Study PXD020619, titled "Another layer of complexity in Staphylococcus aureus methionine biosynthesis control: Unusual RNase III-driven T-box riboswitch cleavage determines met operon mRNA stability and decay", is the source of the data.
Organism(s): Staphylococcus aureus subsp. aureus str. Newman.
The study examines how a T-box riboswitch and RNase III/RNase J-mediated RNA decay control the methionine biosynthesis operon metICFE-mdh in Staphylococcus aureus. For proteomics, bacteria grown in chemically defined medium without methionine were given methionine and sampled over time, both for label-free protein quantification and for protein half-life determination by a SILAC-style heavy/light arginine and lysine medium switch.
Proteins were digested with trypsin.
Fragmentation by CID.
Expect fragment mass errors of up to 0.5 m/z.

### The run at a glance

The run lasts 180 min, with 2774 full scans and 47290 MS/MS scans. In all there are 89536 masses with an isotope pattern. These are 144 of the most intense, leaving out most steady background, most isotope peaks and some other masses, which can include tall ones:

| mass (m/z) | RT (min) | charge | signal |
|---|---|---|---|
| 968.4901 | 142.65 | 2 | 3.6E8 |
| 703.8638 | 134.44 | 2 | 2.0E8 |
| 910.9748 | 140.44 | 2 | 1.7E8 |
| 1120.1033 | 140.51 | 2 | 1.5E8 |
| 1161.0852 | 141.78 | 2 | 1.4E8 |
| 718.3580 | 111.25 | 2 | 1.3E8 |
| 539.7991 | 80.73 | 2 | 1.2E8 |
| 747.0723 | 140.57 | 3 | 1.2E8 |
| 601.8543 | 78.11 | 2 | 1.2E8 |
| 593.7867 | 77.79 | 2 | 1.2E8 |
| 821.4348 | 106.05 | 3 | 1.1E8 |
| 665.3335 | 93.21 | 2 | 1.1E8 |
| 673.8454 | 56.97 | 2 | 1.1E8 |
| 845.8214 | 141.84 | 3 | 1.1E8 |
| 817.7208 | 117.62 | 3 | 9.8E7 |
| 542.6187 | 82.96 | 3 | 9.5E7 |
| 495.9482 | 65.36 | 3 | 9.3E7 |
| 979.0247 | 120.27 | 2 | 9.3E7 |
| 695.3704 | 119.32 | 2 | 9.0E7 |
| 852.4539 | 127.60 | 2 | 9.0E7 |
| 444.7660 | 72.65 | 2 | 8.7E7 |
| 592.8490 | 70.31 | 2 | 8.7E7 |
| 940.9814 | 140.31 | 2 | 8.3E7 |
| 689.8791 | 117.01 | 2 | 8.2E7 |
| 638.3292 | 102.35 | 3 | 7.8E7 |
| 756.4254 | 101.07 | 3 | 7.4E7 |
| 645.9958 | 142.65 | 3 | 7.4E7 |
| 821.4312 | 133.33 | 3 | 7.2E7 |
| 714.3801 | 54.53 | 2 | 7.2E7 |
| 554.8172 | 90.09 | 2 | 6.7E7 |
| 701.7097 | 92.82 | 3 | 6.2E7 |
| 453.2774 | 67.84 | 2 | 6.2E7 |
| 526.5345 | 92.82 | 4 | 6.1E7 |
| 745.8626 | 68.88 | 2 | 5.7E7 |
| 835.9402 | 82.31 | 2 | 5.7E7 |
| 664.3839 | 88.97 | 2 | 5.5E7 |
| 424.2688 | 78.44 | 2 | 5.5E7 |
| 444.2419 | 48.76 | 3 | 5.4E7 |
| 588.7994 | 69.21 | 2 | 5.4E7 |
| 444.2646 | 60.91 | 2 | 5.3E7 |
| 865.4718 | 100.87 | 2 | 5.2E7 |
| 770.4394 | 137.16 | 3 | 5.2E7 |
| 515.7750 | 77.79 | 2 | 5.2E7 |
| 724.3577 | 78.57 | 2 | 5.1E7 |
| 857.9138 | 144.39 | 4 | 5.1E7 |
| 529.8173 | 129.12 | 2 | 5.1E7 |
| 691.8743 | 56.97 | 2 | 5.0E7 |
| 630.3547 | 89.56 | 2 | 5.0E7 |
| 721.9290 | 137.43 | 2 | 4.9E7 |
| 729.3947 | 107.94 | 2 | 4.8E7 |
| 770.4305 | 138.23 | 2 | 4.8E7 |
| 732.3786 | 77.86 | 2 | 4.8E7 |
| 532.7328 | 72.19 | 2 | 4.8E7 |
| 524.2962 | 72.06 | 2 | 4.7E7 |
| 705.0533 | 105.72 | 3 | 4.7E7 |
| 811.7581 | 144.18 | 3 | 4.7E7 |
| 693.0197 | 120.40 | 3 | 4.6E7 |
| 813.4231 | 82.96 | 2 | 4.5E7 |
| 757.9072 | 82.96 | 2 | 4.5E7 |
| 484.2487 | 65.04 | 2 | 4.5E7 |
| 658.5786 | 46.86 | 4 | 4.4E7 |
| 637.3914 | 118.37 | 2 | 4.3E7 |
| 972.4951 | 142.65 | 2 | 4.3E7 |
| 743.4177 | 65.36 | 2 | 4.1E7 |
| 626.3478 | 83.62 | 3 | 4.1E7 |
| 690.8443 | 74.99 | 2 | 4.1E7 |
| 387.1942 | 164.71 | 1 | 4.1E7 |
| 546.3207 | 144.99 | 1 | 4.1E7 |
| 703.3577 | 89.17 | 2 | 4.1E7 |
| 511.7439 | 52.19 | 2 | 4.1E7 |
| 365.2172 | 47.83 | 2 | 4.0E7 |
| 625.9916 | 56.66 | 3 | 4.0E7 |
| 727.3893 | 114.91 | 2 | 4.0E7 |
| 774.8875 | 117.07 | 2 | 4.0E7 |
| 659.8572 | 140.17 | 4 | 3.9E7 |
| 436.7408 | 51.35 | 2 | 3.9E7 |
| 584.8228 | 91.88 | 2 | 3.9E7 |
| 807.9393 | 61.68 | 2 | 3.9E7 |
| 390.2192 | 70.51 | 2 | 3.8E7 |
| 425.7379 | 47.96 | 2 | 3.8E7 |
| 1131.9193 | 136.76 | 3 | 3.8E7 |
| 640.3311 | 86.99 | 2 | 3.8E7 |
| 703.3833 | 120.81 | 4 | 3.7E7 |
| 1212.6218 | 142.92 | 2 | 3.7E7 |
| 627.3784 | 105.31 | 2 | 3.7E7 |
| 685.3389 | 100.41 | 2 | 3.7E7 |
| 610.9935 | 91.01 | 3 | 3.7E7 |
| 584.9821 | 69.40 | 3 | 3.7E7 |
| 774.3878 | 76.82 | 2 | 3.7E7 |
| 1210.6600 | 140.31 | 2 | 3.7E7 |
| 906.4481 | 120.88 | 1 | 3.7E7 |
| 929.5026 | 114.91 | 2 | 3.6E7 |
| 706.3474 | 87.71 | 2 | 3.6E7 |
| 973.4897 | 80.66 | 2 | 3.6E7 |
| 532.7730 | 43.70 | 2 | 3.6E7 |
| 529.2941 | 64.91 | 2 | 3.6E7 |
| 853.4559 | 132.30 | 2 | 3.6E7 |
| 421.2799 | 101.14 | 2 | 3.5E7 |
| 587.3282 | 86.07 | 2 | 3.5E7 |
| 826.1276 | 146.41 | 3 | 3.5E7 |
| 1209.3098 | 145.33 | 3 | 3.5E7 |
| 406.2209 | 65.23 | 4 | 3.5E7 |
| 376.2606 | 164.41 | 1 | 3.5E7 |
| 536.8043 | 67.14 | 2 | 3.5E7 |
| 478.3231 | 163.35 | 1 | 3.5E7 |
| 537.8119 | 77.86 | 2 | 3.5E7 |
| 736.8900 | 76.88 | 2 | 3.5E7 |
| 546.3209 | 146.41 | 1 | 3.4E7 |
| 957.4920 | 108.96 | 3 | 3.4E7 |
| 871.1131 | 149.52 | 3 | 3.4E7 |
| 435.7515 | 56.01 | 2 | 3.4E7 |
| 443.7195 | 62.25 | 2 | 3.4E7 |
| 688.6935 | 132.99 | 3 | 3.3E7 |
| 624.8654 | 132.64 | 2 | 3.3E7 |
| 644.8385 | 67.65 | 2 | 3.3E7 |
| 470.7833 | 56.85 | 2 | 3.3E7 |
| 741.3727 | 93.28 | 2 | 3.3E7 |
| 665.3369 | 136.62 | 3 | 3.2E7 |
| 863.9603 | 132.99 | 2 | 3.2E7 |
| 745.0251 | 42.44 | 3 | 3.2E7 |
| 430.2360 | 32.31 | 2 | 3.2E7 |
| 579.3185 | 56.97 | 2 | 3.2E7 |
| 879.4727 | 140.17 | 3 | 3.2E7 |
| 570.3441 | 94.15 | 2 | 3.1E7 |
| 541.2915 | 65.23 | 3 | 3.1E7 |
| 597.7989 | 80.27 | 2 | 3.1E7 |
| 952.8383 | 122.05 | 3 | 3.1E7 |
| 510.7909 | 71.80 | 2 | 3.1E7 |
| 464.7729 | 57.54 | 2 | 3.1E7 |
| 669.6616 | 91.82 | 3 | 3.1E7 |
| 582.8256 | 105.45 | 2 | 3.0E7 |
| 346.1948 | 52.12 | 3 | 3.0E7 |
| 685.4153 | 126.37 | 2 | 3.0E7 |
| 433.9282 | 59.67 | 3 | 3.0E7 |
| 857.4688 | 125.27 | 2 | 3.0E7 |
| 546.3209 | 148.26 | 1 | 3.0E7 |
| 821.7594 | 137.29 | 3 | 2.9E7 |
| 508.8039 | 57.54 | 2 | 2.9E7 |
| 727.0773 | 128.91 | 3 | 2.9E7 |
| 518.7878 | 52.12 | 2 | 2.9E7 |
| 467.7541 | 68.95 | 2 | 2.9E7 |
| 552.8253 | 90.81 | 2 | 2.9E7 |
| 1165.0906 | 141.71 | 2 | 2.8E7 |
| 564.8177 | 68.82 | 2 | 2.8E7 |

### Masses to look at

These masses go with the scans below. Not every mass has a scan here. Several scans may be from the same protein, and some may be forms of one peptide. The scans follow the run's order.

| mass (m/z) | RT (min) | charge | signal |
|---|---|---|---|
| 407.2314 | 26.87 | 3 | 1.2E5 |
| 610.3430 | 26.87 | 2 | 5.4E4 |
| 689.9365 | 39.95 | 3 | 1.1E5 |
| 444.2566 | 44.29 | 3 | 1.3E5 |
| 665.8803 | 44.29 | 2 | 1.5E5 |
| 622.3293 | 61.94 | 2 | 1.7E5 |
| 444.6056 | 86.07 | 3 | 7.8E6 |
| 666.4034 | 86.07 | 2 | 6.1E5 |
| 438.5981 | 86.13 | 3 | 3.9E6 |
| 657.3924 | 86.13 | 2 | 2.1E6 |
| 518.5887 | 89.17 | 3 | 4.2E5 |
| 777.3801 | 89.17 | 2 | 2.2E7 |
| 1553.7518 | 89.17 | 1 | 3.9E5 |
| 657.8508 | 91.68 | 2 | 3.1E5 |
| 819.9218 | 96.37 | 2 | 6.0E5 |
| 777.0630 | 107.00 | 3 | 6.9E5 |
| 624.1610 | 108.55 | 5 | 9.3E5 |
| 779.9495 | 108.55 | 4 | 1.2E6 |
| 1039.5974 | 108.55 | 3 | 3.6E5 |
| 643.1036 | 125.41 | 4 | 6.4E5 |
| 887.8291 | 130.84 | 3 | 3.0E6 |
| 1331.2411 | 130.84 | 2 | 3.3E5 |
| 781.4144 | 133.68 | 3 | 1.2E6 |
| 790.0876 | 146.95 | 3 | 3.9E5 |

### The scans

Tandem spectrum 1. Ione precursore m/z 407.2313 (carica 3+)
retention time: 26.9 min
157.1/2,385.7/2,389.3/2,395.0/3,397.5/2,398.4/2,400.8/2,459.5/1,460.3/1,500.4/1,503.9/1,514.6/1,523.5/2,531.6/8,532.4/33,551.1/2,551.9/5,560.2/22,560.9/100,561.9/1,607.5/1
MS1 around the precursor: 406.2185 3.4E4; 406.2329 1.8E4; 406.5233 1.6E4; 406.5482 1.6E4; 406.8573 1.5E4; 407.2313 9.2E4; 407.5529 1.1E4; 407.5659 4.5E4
Labelled peaks: 523.5 = y10-H2O^2; 532.4 = y10^2; 551.9 = y11-H2O^2; 560.9 = y11^2
Match: VGGSAQINAMK(+8)K(+8) (99%)

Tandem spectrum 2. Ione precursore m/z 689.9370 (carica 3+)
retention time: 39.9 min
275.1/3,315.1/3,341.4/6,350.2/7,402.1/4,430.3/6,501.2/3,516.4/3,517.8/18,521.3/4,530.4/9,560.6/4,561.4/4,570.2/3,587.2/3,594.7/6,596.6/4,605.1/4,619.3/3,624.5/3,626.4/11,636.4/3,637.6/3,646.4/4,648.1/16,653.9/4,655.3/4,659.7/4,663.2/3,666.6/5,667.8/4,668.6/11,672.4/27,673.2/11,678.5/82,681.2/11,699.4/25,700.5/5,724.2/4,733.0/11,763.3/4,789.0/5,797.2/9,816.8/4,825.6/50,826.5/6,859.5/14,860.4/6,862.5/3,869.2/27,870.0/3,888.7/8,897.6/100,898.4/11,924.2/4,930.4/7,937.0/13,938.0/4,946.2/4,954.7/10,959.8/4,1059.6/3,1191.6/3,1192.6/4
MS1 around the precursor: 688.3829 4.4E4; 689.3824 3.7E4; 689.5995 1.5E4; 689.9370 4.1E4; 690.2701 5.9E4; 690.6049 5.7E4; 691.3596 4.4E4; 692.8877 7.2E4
Labelled peaks: 275.1 = b2; 315.1 = b3-NH3; 341.4 = y3; 402.1 = b4-NH3; 501.2 = y4; 530.4 = y9^2; 594.7 = y10^2; 668.6 = y11^2; 699.4 = y6; 700.5 = y6+i; 733.0 = y12^2; 797.2 = y13^2; 825.6 = y14^2; 859.5 = y7; 860.4 = y7+i; 862.5 = b8-H2O; 869.2 = y15^2; 888.7 = y16-H2O^2 or y16-NH3^2; 897.6 = y16^2; 930.4 = y8; 954.7 = y17^2; 1059.6 = y9
Match: C(cam)NGSGQEFEEAC(cam)PTC(cam)HGK (99%)

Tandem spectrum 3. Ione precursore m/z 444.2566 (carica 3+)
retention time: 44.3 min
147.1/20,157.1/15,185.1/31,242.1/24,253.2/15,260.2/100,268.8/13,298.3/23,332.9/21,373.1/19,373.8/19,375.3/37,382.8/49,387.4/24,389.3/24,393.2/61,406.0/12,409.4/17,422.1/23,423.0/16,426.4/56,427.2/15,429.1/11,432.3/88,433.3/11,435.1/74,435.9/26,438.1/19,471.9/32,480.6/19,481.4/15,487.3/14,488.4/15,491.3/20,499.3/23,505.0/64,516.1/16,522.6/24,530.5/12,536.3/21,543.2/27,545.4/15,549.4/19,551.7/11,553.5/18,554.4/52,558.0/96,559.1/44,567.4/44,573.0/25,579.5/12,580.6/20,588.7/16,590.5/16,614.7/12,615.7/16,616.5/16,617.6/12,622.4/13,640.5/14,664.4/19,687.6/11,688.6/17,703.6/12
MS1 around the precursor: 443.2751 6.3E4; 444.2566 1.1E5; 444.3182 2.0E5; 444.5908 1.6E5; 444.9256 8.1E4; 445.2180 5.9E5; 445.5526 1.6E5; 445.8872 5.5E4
Labelled peaks: 332.9 = b6^2; 382.8 = y7^2; 389.3 = b7^2; 426.4 = y4; 427.2 = y4+i; 505.0 = y9^2; 549.4 = b5-H2O; 554.4 = y5; 567.4 = b5; 664.4 = b6
Match: K(+8)SVDEPLQTGIK(+8) (99%)

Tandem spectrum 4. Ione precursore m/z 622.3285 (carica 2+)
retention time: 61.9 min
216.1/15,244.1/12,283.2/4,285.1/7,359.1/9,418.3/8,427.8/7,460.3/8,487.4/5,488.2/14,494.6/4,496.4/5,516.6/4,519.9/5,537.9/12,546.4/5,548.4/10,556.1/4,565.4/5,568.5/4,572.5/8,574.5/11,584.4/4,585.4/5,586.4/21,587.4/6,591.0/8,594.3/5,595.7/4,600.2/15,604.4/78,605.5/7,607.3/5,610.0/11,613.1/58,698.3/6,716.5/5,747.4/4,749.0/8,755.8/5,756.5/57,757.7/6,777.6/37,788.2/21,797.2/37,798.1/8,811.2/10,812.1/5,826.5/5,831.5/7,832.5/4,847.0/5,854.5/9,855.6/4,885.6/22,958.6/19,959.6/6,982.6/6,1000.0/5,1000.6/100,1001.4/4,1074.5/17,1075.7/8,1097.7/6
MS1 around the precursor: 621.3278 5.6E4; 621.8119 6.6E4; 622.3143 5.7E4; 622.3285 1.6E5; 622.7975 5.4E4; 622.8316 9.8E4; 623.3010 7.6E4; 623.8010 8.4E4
Labelled peaks: 216.1 = a2; 244.1 = b2; 359.1 = b3; 418.3 = y4; 460.3 = a4; 488.2 = b4; 546.4 = y5; 585.4 = b5; 613.1 = precursor-H2O^2; 698.3 = b6; 756.5 = y7; 757.7 = y7+i; 826.5 = b7; 885.6 = y8; 982.6 = y9-H2O; 1000.6 = y9; 1097.7 = b10
Match: (cam)-SVDEPLQTGIK (55%)

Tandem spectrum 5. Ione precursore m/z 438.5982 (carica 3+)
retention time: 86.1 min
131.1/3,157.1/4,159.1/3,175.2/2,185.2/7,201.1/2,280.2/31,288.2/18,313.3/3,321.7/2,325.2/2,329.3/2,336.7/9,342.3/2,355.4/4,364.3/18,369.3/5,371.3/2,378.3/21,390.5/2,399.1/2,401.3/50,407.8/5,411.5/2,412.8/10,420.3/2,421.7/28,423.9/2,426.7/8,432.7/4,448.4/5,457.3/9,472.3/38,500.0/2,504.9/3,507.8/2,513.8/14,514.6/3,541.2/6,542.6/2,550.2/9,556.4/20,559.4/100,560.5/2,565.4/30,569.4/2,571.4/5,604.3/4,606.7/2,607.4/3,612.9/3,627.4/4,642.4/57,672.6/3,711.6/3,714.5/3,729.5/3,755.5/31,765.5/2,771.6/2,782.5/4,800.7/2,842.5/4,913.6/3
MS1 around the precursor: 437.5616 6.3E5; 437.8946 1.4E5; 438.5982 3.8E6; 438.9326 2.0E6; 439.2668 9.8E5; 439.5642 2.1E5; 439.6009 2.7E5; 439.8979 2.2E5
Labelled peaks: 175.2 = y1; 185.2 = b2; 280.2 = y5^2; 288.2 = y2; 313.3 = b3; 336.7 = y6^2; 378.3 = b7^2; 401.3 = y3; 412.8 = b8-H2O^2; 421.7 = b8^2; 457.3 = b9^2; 472.3 = y4; 513.8 = b10^2; 556.4 = y10-H2O^2; 559.4 = y5; 560.5 = y5+i; 565.4 = y10^2; 642.4 = b6; 672.6 = y6; 755.5 = b7; 842.5 = b8; 913.6 = b9
Match: AIKAEEISALLR (99%)

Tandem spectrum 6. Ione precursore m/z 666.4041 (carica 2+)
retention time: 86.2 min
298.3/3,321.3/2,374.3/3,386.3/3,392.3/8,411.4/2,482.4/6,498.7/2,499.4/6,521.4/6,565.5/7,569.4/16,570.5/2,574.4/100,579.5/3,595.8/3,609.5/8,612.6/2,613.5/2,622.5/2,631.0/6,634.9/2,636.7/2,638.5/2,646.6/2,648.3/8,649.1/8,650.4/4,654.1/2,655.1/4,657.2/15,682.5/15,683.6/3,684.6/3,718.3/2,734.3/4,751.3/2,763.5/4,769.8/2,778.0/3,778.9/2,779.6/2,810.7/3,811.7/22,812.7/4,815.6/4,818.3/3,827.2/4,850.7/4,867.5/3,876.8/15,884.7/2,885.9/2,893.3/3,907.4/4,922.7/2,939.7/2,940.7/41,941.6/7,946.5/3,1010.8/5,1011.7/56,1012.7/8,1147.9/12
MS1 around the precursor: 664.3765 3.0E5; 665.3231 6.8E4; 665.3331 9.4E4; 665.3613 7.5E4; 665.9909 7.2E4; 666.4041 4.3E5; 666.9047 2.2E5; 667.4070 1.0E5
Labelled peaks: 298.3 = y2; 321.3 = b3; 374.3 = b4-H2O; 392.3 = b4; 411.4 = y3; 482.4 = y4; 521.4 = b5; 569.4 = y5; 570.5 = y5+i; 574.4 = y10^2 or b11^2; 631.0 = y11^2; 650.4 = b6; 657.2 = precursor-H2O^2; 682.5 = y6; 683.6 = y6+i; 763.5 = b7; 811.7 = y7; 812.7 = y7+i; 850.7 = b8; 940.7 = y8; 941.6 = y8+i; 1011.7 = y9; 1012.7 = y9+i; 1147.9 = y10 or b11
Match: AIK(+8)AEEISALLR(+10) (99%)

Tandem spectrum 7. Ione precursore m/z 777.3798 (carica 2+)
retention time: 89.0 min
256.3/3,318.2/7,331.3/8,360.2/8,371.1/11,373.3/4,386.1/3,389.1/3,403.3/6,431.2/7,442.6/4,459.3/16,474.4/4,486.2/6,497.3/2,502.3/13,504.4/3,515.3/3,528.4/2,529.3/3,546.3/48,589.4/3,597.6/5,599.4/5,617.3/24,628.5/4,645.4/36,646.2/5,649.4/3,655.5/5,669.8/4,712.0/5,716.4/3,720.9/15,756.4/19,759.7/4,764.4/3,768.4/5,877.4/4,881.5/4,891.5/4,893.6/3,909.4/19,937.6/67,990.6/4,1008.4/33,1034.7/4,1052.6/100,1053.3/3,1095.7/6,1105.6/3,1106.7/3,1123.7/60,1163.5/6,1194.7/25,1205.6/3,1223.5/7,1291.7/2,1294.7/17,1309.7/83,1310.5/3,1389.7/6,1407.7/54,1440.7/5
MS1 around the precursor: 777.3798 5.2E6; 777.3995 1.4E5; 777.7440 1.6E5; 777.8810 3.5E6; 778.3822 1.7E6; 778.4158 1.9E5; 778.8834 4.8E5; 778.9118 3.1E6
Labelled peaks: 331.3 = y3; 360.2 = b3; 403.3 = a4; 431.2 = b4; 459.3 = y4; 474.4 = a5; 502.3 = b5; 528.4 = y5-H2O; 529.3 = y5-NH3; 546.3 = y5; 599.4 = b6-H2O; 617.3 = b6; 628.5 = y6-NH3; 645.4 = y6; 655.5 = y12^2; 720.9 = y13^2; 756.4 = y7-H2O; 768.4 = precursor-H2O^2; 891.5 = b8-H2O; 909.4 = b8; 937.6 = y8; 1008.4 = b9; 1052.6 = y9; 1105.6 = y10-H2O; 1123.7 = y10; 1194.7 = y11; 1205.6 = b11-H2O; 1223.5 = b11; 1291.7 = y12-H2O; 1294.7 = b12; 1309.7 = y12; 1310.5 = y12+i; 1389.7 = b13-H2O; 1407.7 = b13; 1440.7 = y13
Match: IMDAADYEVSQAIK (99%)

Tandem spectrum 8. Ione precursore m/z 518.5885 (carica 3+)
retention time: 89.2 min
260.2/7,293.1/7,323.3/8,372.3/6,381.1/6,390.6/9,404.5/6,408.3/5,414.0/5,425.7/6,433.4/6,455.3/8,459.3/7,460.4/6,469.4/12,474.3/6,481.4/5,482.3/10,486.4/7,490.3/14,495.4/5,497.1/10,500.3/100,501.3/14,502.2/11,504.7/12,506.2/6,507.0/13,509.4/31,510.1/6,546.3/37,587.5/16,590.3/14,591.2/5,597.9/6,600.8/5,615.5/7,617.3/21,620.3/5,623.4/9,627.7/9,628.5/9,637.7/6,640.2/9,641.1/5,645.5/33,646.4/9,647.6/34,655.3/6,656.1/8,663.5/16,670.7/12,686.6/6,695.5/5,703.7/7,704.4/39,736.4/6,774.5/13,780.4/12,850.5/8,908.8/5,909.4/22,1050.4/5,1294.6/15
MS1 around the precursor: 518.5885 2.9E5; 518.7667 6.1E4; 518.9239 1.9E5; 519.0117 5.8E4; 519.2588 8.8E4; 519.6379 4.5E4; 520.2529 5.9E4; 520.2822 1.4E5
Same neutral mass as scan 7, at another charge and at about the same time. Shared peaks include scan 7's b6, b8, b12, y4, y5, y6 and y12^2.
Labelled peaks: 260.2 = y2; 323.3 = y6^2; 390.6 = b7^2; 455.3 = b8^2; 459.3 = y4; 469.4 = y8^2; 474.3 = a5; 504.7 = b9^2; 546.3 = y5; 597.9 = y11^2; 617.3 = b6; 628.5 = y6-NH3; 645.5 = y6; 646.4 = y6+i; 647.6 = b12^2; 655.3 = y12^2; 695.5 = b13-H2O^2; 704.4 = b13^2; 774.5 = y7; 780.4 = b7; 909.4 = b8; 1294.6 = b12
Match: IMDAADYEVSQAIK (99%)

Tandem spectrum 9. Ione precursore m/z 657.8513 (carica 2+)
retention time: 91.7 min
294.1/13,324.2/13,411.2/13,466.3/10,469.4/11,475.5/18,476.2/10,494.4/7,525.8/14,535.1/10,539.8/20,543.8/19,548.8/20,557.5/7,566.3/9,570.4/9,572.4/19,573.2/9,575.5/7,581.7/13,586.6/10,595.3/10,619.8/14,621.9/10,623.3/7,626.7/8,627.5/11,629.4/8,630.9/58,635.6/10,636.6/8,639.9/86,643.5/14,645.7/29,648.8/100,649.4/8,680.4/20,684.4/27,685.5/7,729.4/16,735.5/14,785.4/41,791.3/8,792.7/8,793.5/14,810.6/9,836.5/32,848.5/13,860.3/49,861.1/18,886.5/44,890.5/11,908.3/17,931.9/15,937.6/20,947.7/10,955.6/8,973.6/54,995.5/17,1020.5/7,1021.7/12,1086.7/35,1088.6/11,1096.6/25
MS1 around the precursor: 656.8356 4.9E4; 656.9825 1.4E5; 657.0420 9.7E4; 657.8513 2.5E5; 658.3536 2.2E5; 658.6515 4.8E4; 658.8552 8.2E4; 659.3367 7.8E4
Labelled peaks: 294.1 = y2; 324.2 = b3-H2O; 570.4 = y4; 648.8 = precursor-H2O^2; 684.4 = y5; 685.5 = y5+i; 785.4 = y6; 886.5 = y7; 890.5 = b8-H2O; 955.6 = y8-H2O; 973.6 = y8; 1021.7 = b9; 1086.7 = y9
Match: EVLSTTNYIFK (99%)

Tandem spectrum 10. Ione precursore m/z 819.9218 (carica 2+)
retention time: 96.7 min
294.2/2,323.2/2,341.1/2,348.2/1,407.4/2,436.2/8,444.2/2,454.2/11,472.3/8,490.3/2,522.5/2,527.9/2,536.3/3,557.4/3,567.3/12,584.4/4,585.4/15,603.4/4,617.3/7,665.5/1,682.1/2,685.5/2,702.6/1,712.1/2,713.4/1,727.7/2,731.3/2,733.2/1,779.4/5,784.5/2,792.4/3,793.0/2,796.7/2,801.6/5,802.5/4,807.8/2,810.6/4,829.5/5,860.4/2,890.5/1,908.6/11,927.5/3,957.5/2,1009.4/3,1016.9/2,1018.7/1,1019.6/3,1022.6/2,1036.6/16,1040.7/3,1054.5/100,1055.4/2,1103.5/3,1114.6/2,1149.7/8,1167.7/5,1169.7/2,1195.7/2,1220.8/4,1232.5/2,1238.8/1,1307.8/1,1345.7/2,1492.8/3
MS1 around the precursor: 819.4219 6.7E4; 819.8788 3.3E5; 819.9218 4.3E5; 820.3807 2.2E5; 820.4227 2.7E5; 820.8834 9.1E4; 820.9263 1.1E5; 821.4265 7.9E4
Labelled peaks: 454.2 = b5-H2O; 472.3 = b5; 557.4 = a6; 567.3 = b6-H2O; 584.4 = y10^2; 585.4 = b6; 617.3 = y5; 792.4 = b8-H2O; 810.6 = b8; 829.5 = y7; 1036.6 = y9-H2O; 1054.5 = y9; 1055.4 = y9+i; 1149.7 = y10-H2O; 1167.7 = y10
Match: SLLSAIPQPDPESER (90%)

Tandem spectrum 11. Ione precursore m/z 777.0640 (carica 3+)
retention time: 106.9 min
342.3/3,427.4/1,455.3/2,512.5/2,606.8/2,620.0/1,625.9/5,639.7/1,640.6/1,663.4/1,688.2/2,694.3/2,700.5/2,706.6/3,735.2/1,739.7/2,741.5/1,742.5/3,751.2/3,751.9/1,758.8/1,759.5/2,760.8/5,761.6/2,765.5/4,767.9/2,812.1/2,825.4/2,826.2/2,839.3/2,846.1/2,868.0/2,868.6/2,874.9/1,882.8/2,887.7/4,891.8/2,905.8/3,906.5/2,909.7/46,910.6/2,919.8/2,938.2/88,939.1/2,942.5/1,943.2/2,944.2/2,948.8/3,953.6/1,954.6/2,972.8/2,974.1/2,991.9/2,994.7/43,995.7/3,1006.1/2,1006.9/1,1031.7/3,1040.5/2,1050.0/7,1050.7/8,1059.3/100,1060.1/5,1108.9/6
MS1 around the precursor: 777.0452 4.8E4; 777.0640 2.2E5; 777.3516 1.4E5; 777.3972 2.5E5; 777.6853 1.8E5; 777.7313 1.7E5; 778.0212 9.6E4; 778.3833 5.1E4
Labelled peaks: 342.3 = b3; 909.7 = y15^2; 938.2 = y16^2; 994.7 = y17^2; 1059.3 = y18^2; 1108.9 = y19^2
Match: IVEIGPAEEIYQNPLHDYTK (99%)

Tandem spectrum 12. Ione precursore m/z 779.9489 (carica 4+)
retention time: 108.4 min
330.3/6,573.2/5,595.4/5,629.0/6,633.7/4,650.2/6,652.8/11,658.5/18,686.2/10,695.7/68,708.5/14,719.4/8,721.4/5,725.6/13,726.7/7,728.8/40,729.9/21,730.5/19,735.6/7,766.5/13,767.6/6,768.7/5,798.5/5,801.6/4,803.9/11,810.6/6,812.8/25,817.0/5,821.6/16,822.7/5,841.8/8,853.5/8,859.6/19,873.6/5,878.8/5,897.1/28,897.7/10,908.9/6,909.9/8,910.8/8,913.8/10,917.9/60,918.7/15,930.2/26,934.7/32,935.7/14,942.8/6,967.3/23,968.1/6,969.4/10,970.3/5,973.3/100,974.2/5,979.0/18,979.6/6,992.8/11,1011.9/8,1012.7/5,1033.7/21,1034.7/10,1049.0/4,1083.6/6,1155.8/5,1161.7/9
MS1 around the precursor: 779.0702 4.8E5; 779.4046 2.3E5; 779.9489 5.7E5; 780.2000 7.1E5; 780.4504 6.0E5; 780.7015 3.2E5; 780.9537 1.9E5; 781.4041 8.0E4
Labelled peaks: 330.3 = b3; 595.4 = y5; 695.7 = b18^3; 708.5 = y6; 728.8 = b19^3; 766.5 = b20^3; 798.5 = b7; 812.8 = y14^2; 821.6 = y7; 822.7 = y7+i; 859.6 = y22^3; 897.1 = y23^3; 913.8 = b8 or b24-H2O^3; 917.9 = y16^2; 930.2 = y24^3; 934.7 = y8; 935.7 = y8+i; 973.3 = y25^3; 979.0 = b17^2; 1033.7 = y9; 1034.7 = y9+i; 1155.8 = b10; 1161.7 = y10
Match: TVEVLKQDQNKPLPVEHQVLIIYALTK (99%)

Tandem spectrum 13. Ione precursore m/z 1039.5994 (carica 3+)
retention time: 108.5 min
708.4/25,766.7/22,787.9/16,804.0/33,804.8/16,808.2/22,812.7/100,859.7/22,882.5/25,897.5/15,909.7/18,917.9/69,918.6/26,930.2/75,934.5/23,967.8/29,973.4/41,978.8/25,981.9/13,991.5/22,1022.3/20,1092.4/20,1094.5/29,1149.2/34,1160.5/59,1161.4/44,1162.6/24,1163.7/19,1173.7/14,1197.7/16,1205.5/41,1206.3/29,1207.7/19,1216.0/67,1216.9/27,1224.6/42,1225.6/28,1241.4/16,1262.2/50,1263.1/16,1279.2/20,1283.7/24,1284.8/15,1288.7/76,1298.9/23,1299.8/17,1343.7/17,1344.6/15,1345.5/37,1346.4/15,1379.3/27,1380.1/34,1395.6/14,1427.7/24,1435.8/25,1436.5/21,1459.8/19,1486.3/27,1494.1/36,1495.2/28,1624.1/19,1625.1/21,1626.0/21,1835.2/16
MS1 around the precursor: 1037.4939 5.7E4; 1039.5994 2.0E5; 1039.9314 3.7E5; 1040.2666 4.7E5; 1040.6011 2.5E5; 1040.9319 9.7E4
Same neutral mass as scan 12, in a different charge state and at about the same time. Recurring here: scan 12's b17^2, y6, y8, y14^2, y16^2 and y24^3.
Labelled peaks: 708.4 = y6; 804.0 = b21^3; 812.7 = y14^2; 917.9 = y16^2; 930.2 = y24^3; 934.5 = y8; 978.8 = b17^2; 981.9 = y17^2; 1092.4 = b19^2; 1160.5 = y20^2; 1205.5 = b21^2; 1224.6 = y21^2; 1262.2 = b22^2; 1283.7 = b11; 1284.8 = b11+i; 1288.7 = y22^2; 1298.9 = y11; 1299.8 = y11+i; 1343.7 = b23^2; 1427.7 = y12; 1435.8 = b25^2; 1486.3 = b26^2; 1624.1 = y14; 1625.1 = y14+i
Match: TVEVLKQDQNKPLPVEHQVLIIYALTK (99%)

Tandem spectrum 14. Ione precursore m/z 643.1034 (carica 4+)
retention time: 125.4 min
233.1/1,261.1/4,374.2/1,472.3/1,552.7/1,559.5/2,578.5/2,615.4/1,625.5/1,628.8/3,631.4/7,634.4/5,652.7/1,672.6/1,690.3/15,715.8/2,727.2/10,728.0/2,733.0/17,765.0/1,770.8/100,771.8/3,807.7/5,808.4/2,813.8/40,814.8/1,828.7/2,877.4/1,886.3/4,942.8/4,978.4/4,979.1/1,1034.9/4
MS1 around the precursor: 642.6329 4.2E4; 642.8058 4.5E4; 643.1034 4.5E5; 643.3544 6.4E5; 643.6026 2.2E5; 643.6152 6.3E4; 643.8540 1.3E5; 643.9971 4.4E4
Labelled peaks: 261.1 = b2; 628.8 = y17^3; 690.3 = y19^3; 715.8 = y13^2; 727.2 = y20-H2O^3 or y20-NH3^3; 733.0 = y20^3; 770.8 = y21^3; 813.8 = b14^2 or y22^3; 828.7 = y15^2; 942.8 = y17^2; 978.4 = y18^2; 1034.9 = y19^2
Match: MELQLAIDLLNKEDAAELANKVK (99%)

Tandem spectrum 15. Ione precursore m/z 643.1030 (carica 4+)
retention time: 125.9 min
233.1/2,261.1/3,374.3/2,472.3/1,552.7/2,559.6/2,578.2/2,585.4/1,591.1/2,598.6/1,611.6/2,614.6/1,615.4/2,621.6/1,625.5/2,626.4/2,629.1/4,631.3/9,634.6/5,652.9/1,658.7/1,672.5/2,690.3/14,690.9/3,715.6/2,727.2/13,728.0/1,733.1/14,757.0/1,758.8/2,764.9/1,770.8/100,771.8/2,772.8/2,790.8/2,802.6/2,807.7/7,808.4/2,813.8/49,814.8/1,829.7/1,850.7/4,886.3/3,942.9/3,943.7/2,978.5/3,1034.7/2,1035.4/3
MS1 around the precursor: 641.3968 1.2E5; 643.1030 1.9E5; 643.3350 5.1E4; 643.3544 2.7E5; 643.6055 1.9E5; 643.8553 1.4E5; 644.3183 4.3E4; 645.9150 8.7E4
The same precursor as scan 14 and at about the same time. Shared peaks include scan 14's b2, y13^2, y17^2, y18^2, y19^2, y19^3, y20^3 and y21^3.
Labelled peaks: 261.1 = b2; 559.6 = y5; 615.4 = b5; 690.3 = y19^3; 715.6 = y13^2; 733.1 = y20^3; 770.8 = y21^3; 813.8 = b14^2 or y22^3; 886.3 = y16^2; 942.9 = y17^2; 978.5 = y18^2; 1034.7 = y19^2
Match: MELQLAIDLLNKEDAAELANKVK (99%)

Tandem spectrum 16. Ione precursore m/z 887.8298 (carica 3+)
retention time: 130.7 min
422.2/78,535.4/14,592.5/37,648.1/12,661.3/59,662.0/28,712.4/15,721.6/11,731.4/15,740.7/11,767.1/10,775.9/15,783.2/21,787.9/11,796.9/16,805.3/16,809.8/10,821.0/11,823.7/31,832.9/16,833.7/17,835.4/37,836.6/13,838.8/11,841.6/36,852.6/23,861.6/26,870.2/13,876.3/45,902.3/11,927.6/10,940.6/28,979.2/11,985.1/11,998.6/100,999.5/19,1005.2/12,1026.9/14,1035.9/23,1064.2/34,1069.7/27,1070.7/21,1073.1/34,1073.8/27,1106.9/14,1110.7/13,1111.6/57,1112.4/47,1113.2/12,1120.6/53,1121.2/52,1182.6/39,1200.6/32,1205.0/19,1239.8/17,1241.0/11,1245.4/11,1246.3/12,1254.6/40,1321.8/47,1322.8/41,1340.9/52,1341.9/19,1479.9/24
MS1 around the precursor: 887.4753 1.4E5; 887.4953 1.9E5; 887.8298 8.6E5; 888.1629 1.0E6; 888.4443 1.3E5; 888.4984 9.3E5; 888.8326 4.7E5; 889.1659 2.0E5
Labelled peaks: 422.2 = y4; 535.4 = y5; 592.5 = y6; 661.3 = y12^2; 712.4 = y13^2; 721.6 = y7; 740.7 = y14^2; 767.1 = b14-H2O^2; 775.9 = b14^2; 796.9 = y15^2; 832.9 = b15^2; 835.4 = y8; 841.6 = b7; 861.6 = y16^2; 940.6 = b8; 998.6 = y9; 999.5 = y9+i; 1035.9 = b18^2; 1064.2 = b19^2; 1069.7 = b9; 1070.7 = b9+i; 1111.6 = y10; 1112.4 = y10+i; 1120.6 = b20^2; 1182.6 = b10; 1205.0 = b22^2 or y22-H2O^2; 1239.8 = b11; 1241.0 = b11+i; 1245.4 = b23-H2O^2; 1254.6 = b23^2; 1321.8 = y12; 1322.8 = y12+i; 1340.9 = b12; 1341.9 = b12+i; 1479.9 = y14
Match: VK(+8)DYVDIVEIGTPIIYNEGLPAVK(+8) (99%)

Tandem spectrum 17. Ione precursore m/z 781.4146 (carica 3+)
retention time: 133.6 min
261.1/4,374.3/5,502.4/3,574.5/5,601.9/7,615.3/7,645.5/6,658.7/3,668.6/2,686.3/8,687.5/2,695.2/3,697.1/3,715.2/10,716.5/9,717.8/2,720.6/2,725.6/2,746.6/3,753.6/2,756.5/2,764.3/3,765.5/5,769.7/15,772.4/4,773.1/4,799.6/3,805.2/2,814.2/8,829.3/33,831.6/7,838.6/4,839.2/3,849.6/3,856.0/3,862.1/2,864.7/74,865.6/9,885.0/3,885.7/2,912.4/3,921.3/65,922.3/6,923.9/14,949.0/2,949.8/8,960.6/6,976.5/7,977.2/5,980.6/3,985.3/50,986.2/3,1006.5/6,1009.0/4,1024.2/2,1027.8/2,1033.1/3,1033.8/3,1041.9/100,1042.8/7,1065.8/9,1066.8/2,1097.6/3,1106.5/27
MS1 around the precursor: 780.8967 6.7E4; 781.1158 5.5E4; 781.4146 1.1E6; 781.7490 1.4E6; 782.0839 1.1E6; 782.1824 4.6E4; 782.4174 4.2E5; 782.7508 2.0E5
Relative to scan 15, this peptide measures about 227.16 Da lighter. Shared peaks include that scan's b5. Shifted by that mass, divided by the ion's charge: that scan's y13^2 to 601.9 (y11^2 here), y16^2 to 772.4 (y14^2 here), y17^2 to 829.3 (y15^2 here), y18^2 to 864.7 (y16^2 here), y19^2 to 921.3 (y17^2 here).
Labelled peaks: 374.3 = b3; 502.4 = b4; 574.5 = y5; 601.9 = y11^2; 615.3 = b5; 645.5 = y6; 686.3 = b6; 687.5 = b6+i; 715.2 = y13^2; 716.5 = y7; 756.5 = b13^2; 772.4 = y14^2; 799.6 = b7; 814.2 = b14^2; 829.3 = y15^2; 831.6 = y8; 849.6 = b15^2; 864.7 = y16^2; 921.3 = y17^2; 949.8 = b17^2; 960.6 = y9; 985.3 = y18^2; 1041.9 = y19^2 or b19^2; 1106.5 = y20^2
Match: MELQLAIDLLNKEDAAELANK (99%)

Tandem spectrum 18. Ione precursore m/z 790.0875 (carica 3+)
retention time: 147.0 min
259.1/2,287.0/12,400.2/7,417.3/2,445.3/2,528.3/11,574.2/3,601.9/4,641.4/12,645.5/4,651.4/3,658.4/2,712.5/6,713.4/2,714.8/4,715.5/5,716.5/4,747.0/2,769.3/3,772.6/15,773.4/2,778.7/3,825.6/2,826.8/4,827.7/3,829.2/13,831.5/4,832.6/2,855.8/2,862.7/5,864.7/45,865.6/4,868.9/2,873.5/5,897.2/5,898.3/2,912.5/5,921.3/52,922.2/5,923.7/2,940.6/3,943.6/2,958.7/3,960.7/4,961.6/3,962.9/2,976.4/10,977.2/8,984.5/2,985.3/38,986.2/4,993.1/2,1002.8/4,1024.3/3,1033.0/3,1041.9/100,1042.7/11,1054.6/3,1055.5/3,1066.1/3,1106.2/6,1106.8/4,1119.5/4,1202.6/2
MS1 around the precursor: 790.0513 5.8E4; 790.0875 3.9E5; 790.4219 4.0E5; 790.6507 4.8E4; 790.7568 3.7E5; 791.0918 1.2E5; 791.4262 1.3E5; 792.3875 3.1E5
Relative to scan 17, the neutral mass is about 26.02 Da heavier. Shared peaks include that scan's y9, y11^2, y14^2, y15^2, y16^2, y17^2, y18^2 and y20^2. Shifted by that mass: that scan's b3 to 400.2, b4 to 528.3, b5 to 641.4, b6 to 712.5, b7 to 825.6.
Labelled peaks: 259.1 = a2; 287.0 = b2; 400.2 = b3; 445.3 = y4; 528.3 = b4; 601.9 = y11^2; 641.4 = b5; 645.5 = y6; 658.4 = y12^2; 712.5 = b6; 713.4 = b6+i; 772.6 = y14^2; 825.6 = b7; 829.2 = y15^2; 831.5 = y8; 832.6 = y8+i; 864.7 = y16^2; 921.3 = y17^2; 940.6 = b8; 960.7 = y9; 961.6 = y9+i; 976.4 = y18-H2O^2 or y18-NH3^2; 985.3 = y18^2; 1041.9 = y19^2; 1106.2 = y20^2; 1202.6 = y11
Match: (+26)-MELQLAIDLLNKEDAAELANK (85%)

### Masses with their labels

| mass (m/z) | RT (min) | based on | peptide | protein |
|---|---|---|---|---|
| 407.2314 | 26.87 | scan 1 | VGGSAQINAMK(+8)K(+8) | atpA |
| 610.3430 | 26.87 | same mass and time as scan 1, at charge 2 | VGGSAQINAMK(+8)K(+8) | atpA |
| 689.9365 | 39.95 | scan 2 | C(cam)NGSGQEFEEAC(cam)PTC(cam)HGK | dnaJ |
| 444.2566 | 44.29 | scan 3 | K(+8)SVDEPLQTGIK(+8) | atpA |
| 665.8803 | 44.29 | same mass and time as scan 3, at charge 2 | K(+8)SVDEPLQTGIK(+8) | atpA |
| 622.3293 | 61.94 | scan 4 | (cam)-SVDEPLQTGIK (uncertain) | atpA, if the peptide is right |
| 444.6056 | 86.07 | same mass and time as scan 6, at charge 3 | AIK(+8)AEEISALLR(+10) | atpA |
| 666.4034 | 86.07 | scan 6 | AIK(+8)AEEISALLR(+10) | atpA |
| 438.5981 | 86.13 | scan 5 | AIKAEEISALLR | atpA |
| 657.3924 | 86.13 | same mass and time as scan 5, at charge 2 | AIKAEEISALLR | atpA |
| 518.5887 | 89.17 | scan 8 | IMDAADYEVSQAIK | SAV0570 |
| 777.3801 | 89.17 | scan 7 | IMDAADYEVSQAIK | SAV0570 |
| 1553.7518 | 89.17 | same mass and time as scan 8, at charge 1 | IMDAADYEVSQAIK | SAV0570 |
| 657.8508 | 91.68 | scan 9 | EVLSTTNYIFK | addA |
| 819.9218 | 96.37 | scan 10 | SLLSAIPQPDPESER | oppF |
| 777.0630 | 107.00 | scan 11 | IVEIGPAEEIYQNPLHDYTK | oppF |
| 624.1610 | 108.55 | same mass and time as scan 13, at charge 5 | TVEVLKQDQNKPLPVEHQVLIIYALTK | atpA |
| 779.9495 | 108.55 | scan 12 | TVEVLKQDQNKPLPVEHQVLIIYALTK | atpA |
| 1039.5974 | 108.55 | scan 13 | TVEVLKQDQNKPLPVEHQVLIIYALTK | atpA |
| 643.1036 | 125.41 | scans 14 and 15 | MELQLAIDLLNKEDAAELANKVK | SAV0570 |
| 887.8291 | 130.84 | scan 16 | VK(+8)DYVDIVEIGTPIIYNEGLPAVK(+8) | SAV0570 |
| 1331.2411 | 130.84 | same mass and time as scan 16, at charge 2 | VK(+8)DYVDIVEIGTPIIYNEGLPAVK(+8) | SAV0570 |
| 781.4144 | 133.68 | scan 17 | MELQLAIDLLNKEDAAELANK | SAV0570 |
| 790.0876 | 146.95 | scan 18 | (+26)-MELQLAIDLLNKEDAAELANK | SAV0570 |

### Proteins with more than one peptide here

- Scans 1, 3, 5, 6, 12 and 13: 4 peptides of ATP synthase subunit alpha (atpA, A6QIU9). These scans cover residues 2-13, 140-151, 366-377 and 416-442 of its 502 residues. Scan 4 may belong here too.
- Scans 7, 8, 14, 15, 16, 17 and 18: 4 peptides of 3-hexulose-6-phosphate synthase (SAV0570, Q99W39). These scans cover residues 1-45 and 62-75 of its 210 residues.
- Scans 10 and 11: 2 peptides of Oligopeptide ABC transporter, ATP-binding protein (oppF, A0A0H3KBU5). These scans cover residues 232-266 of its 313 residues.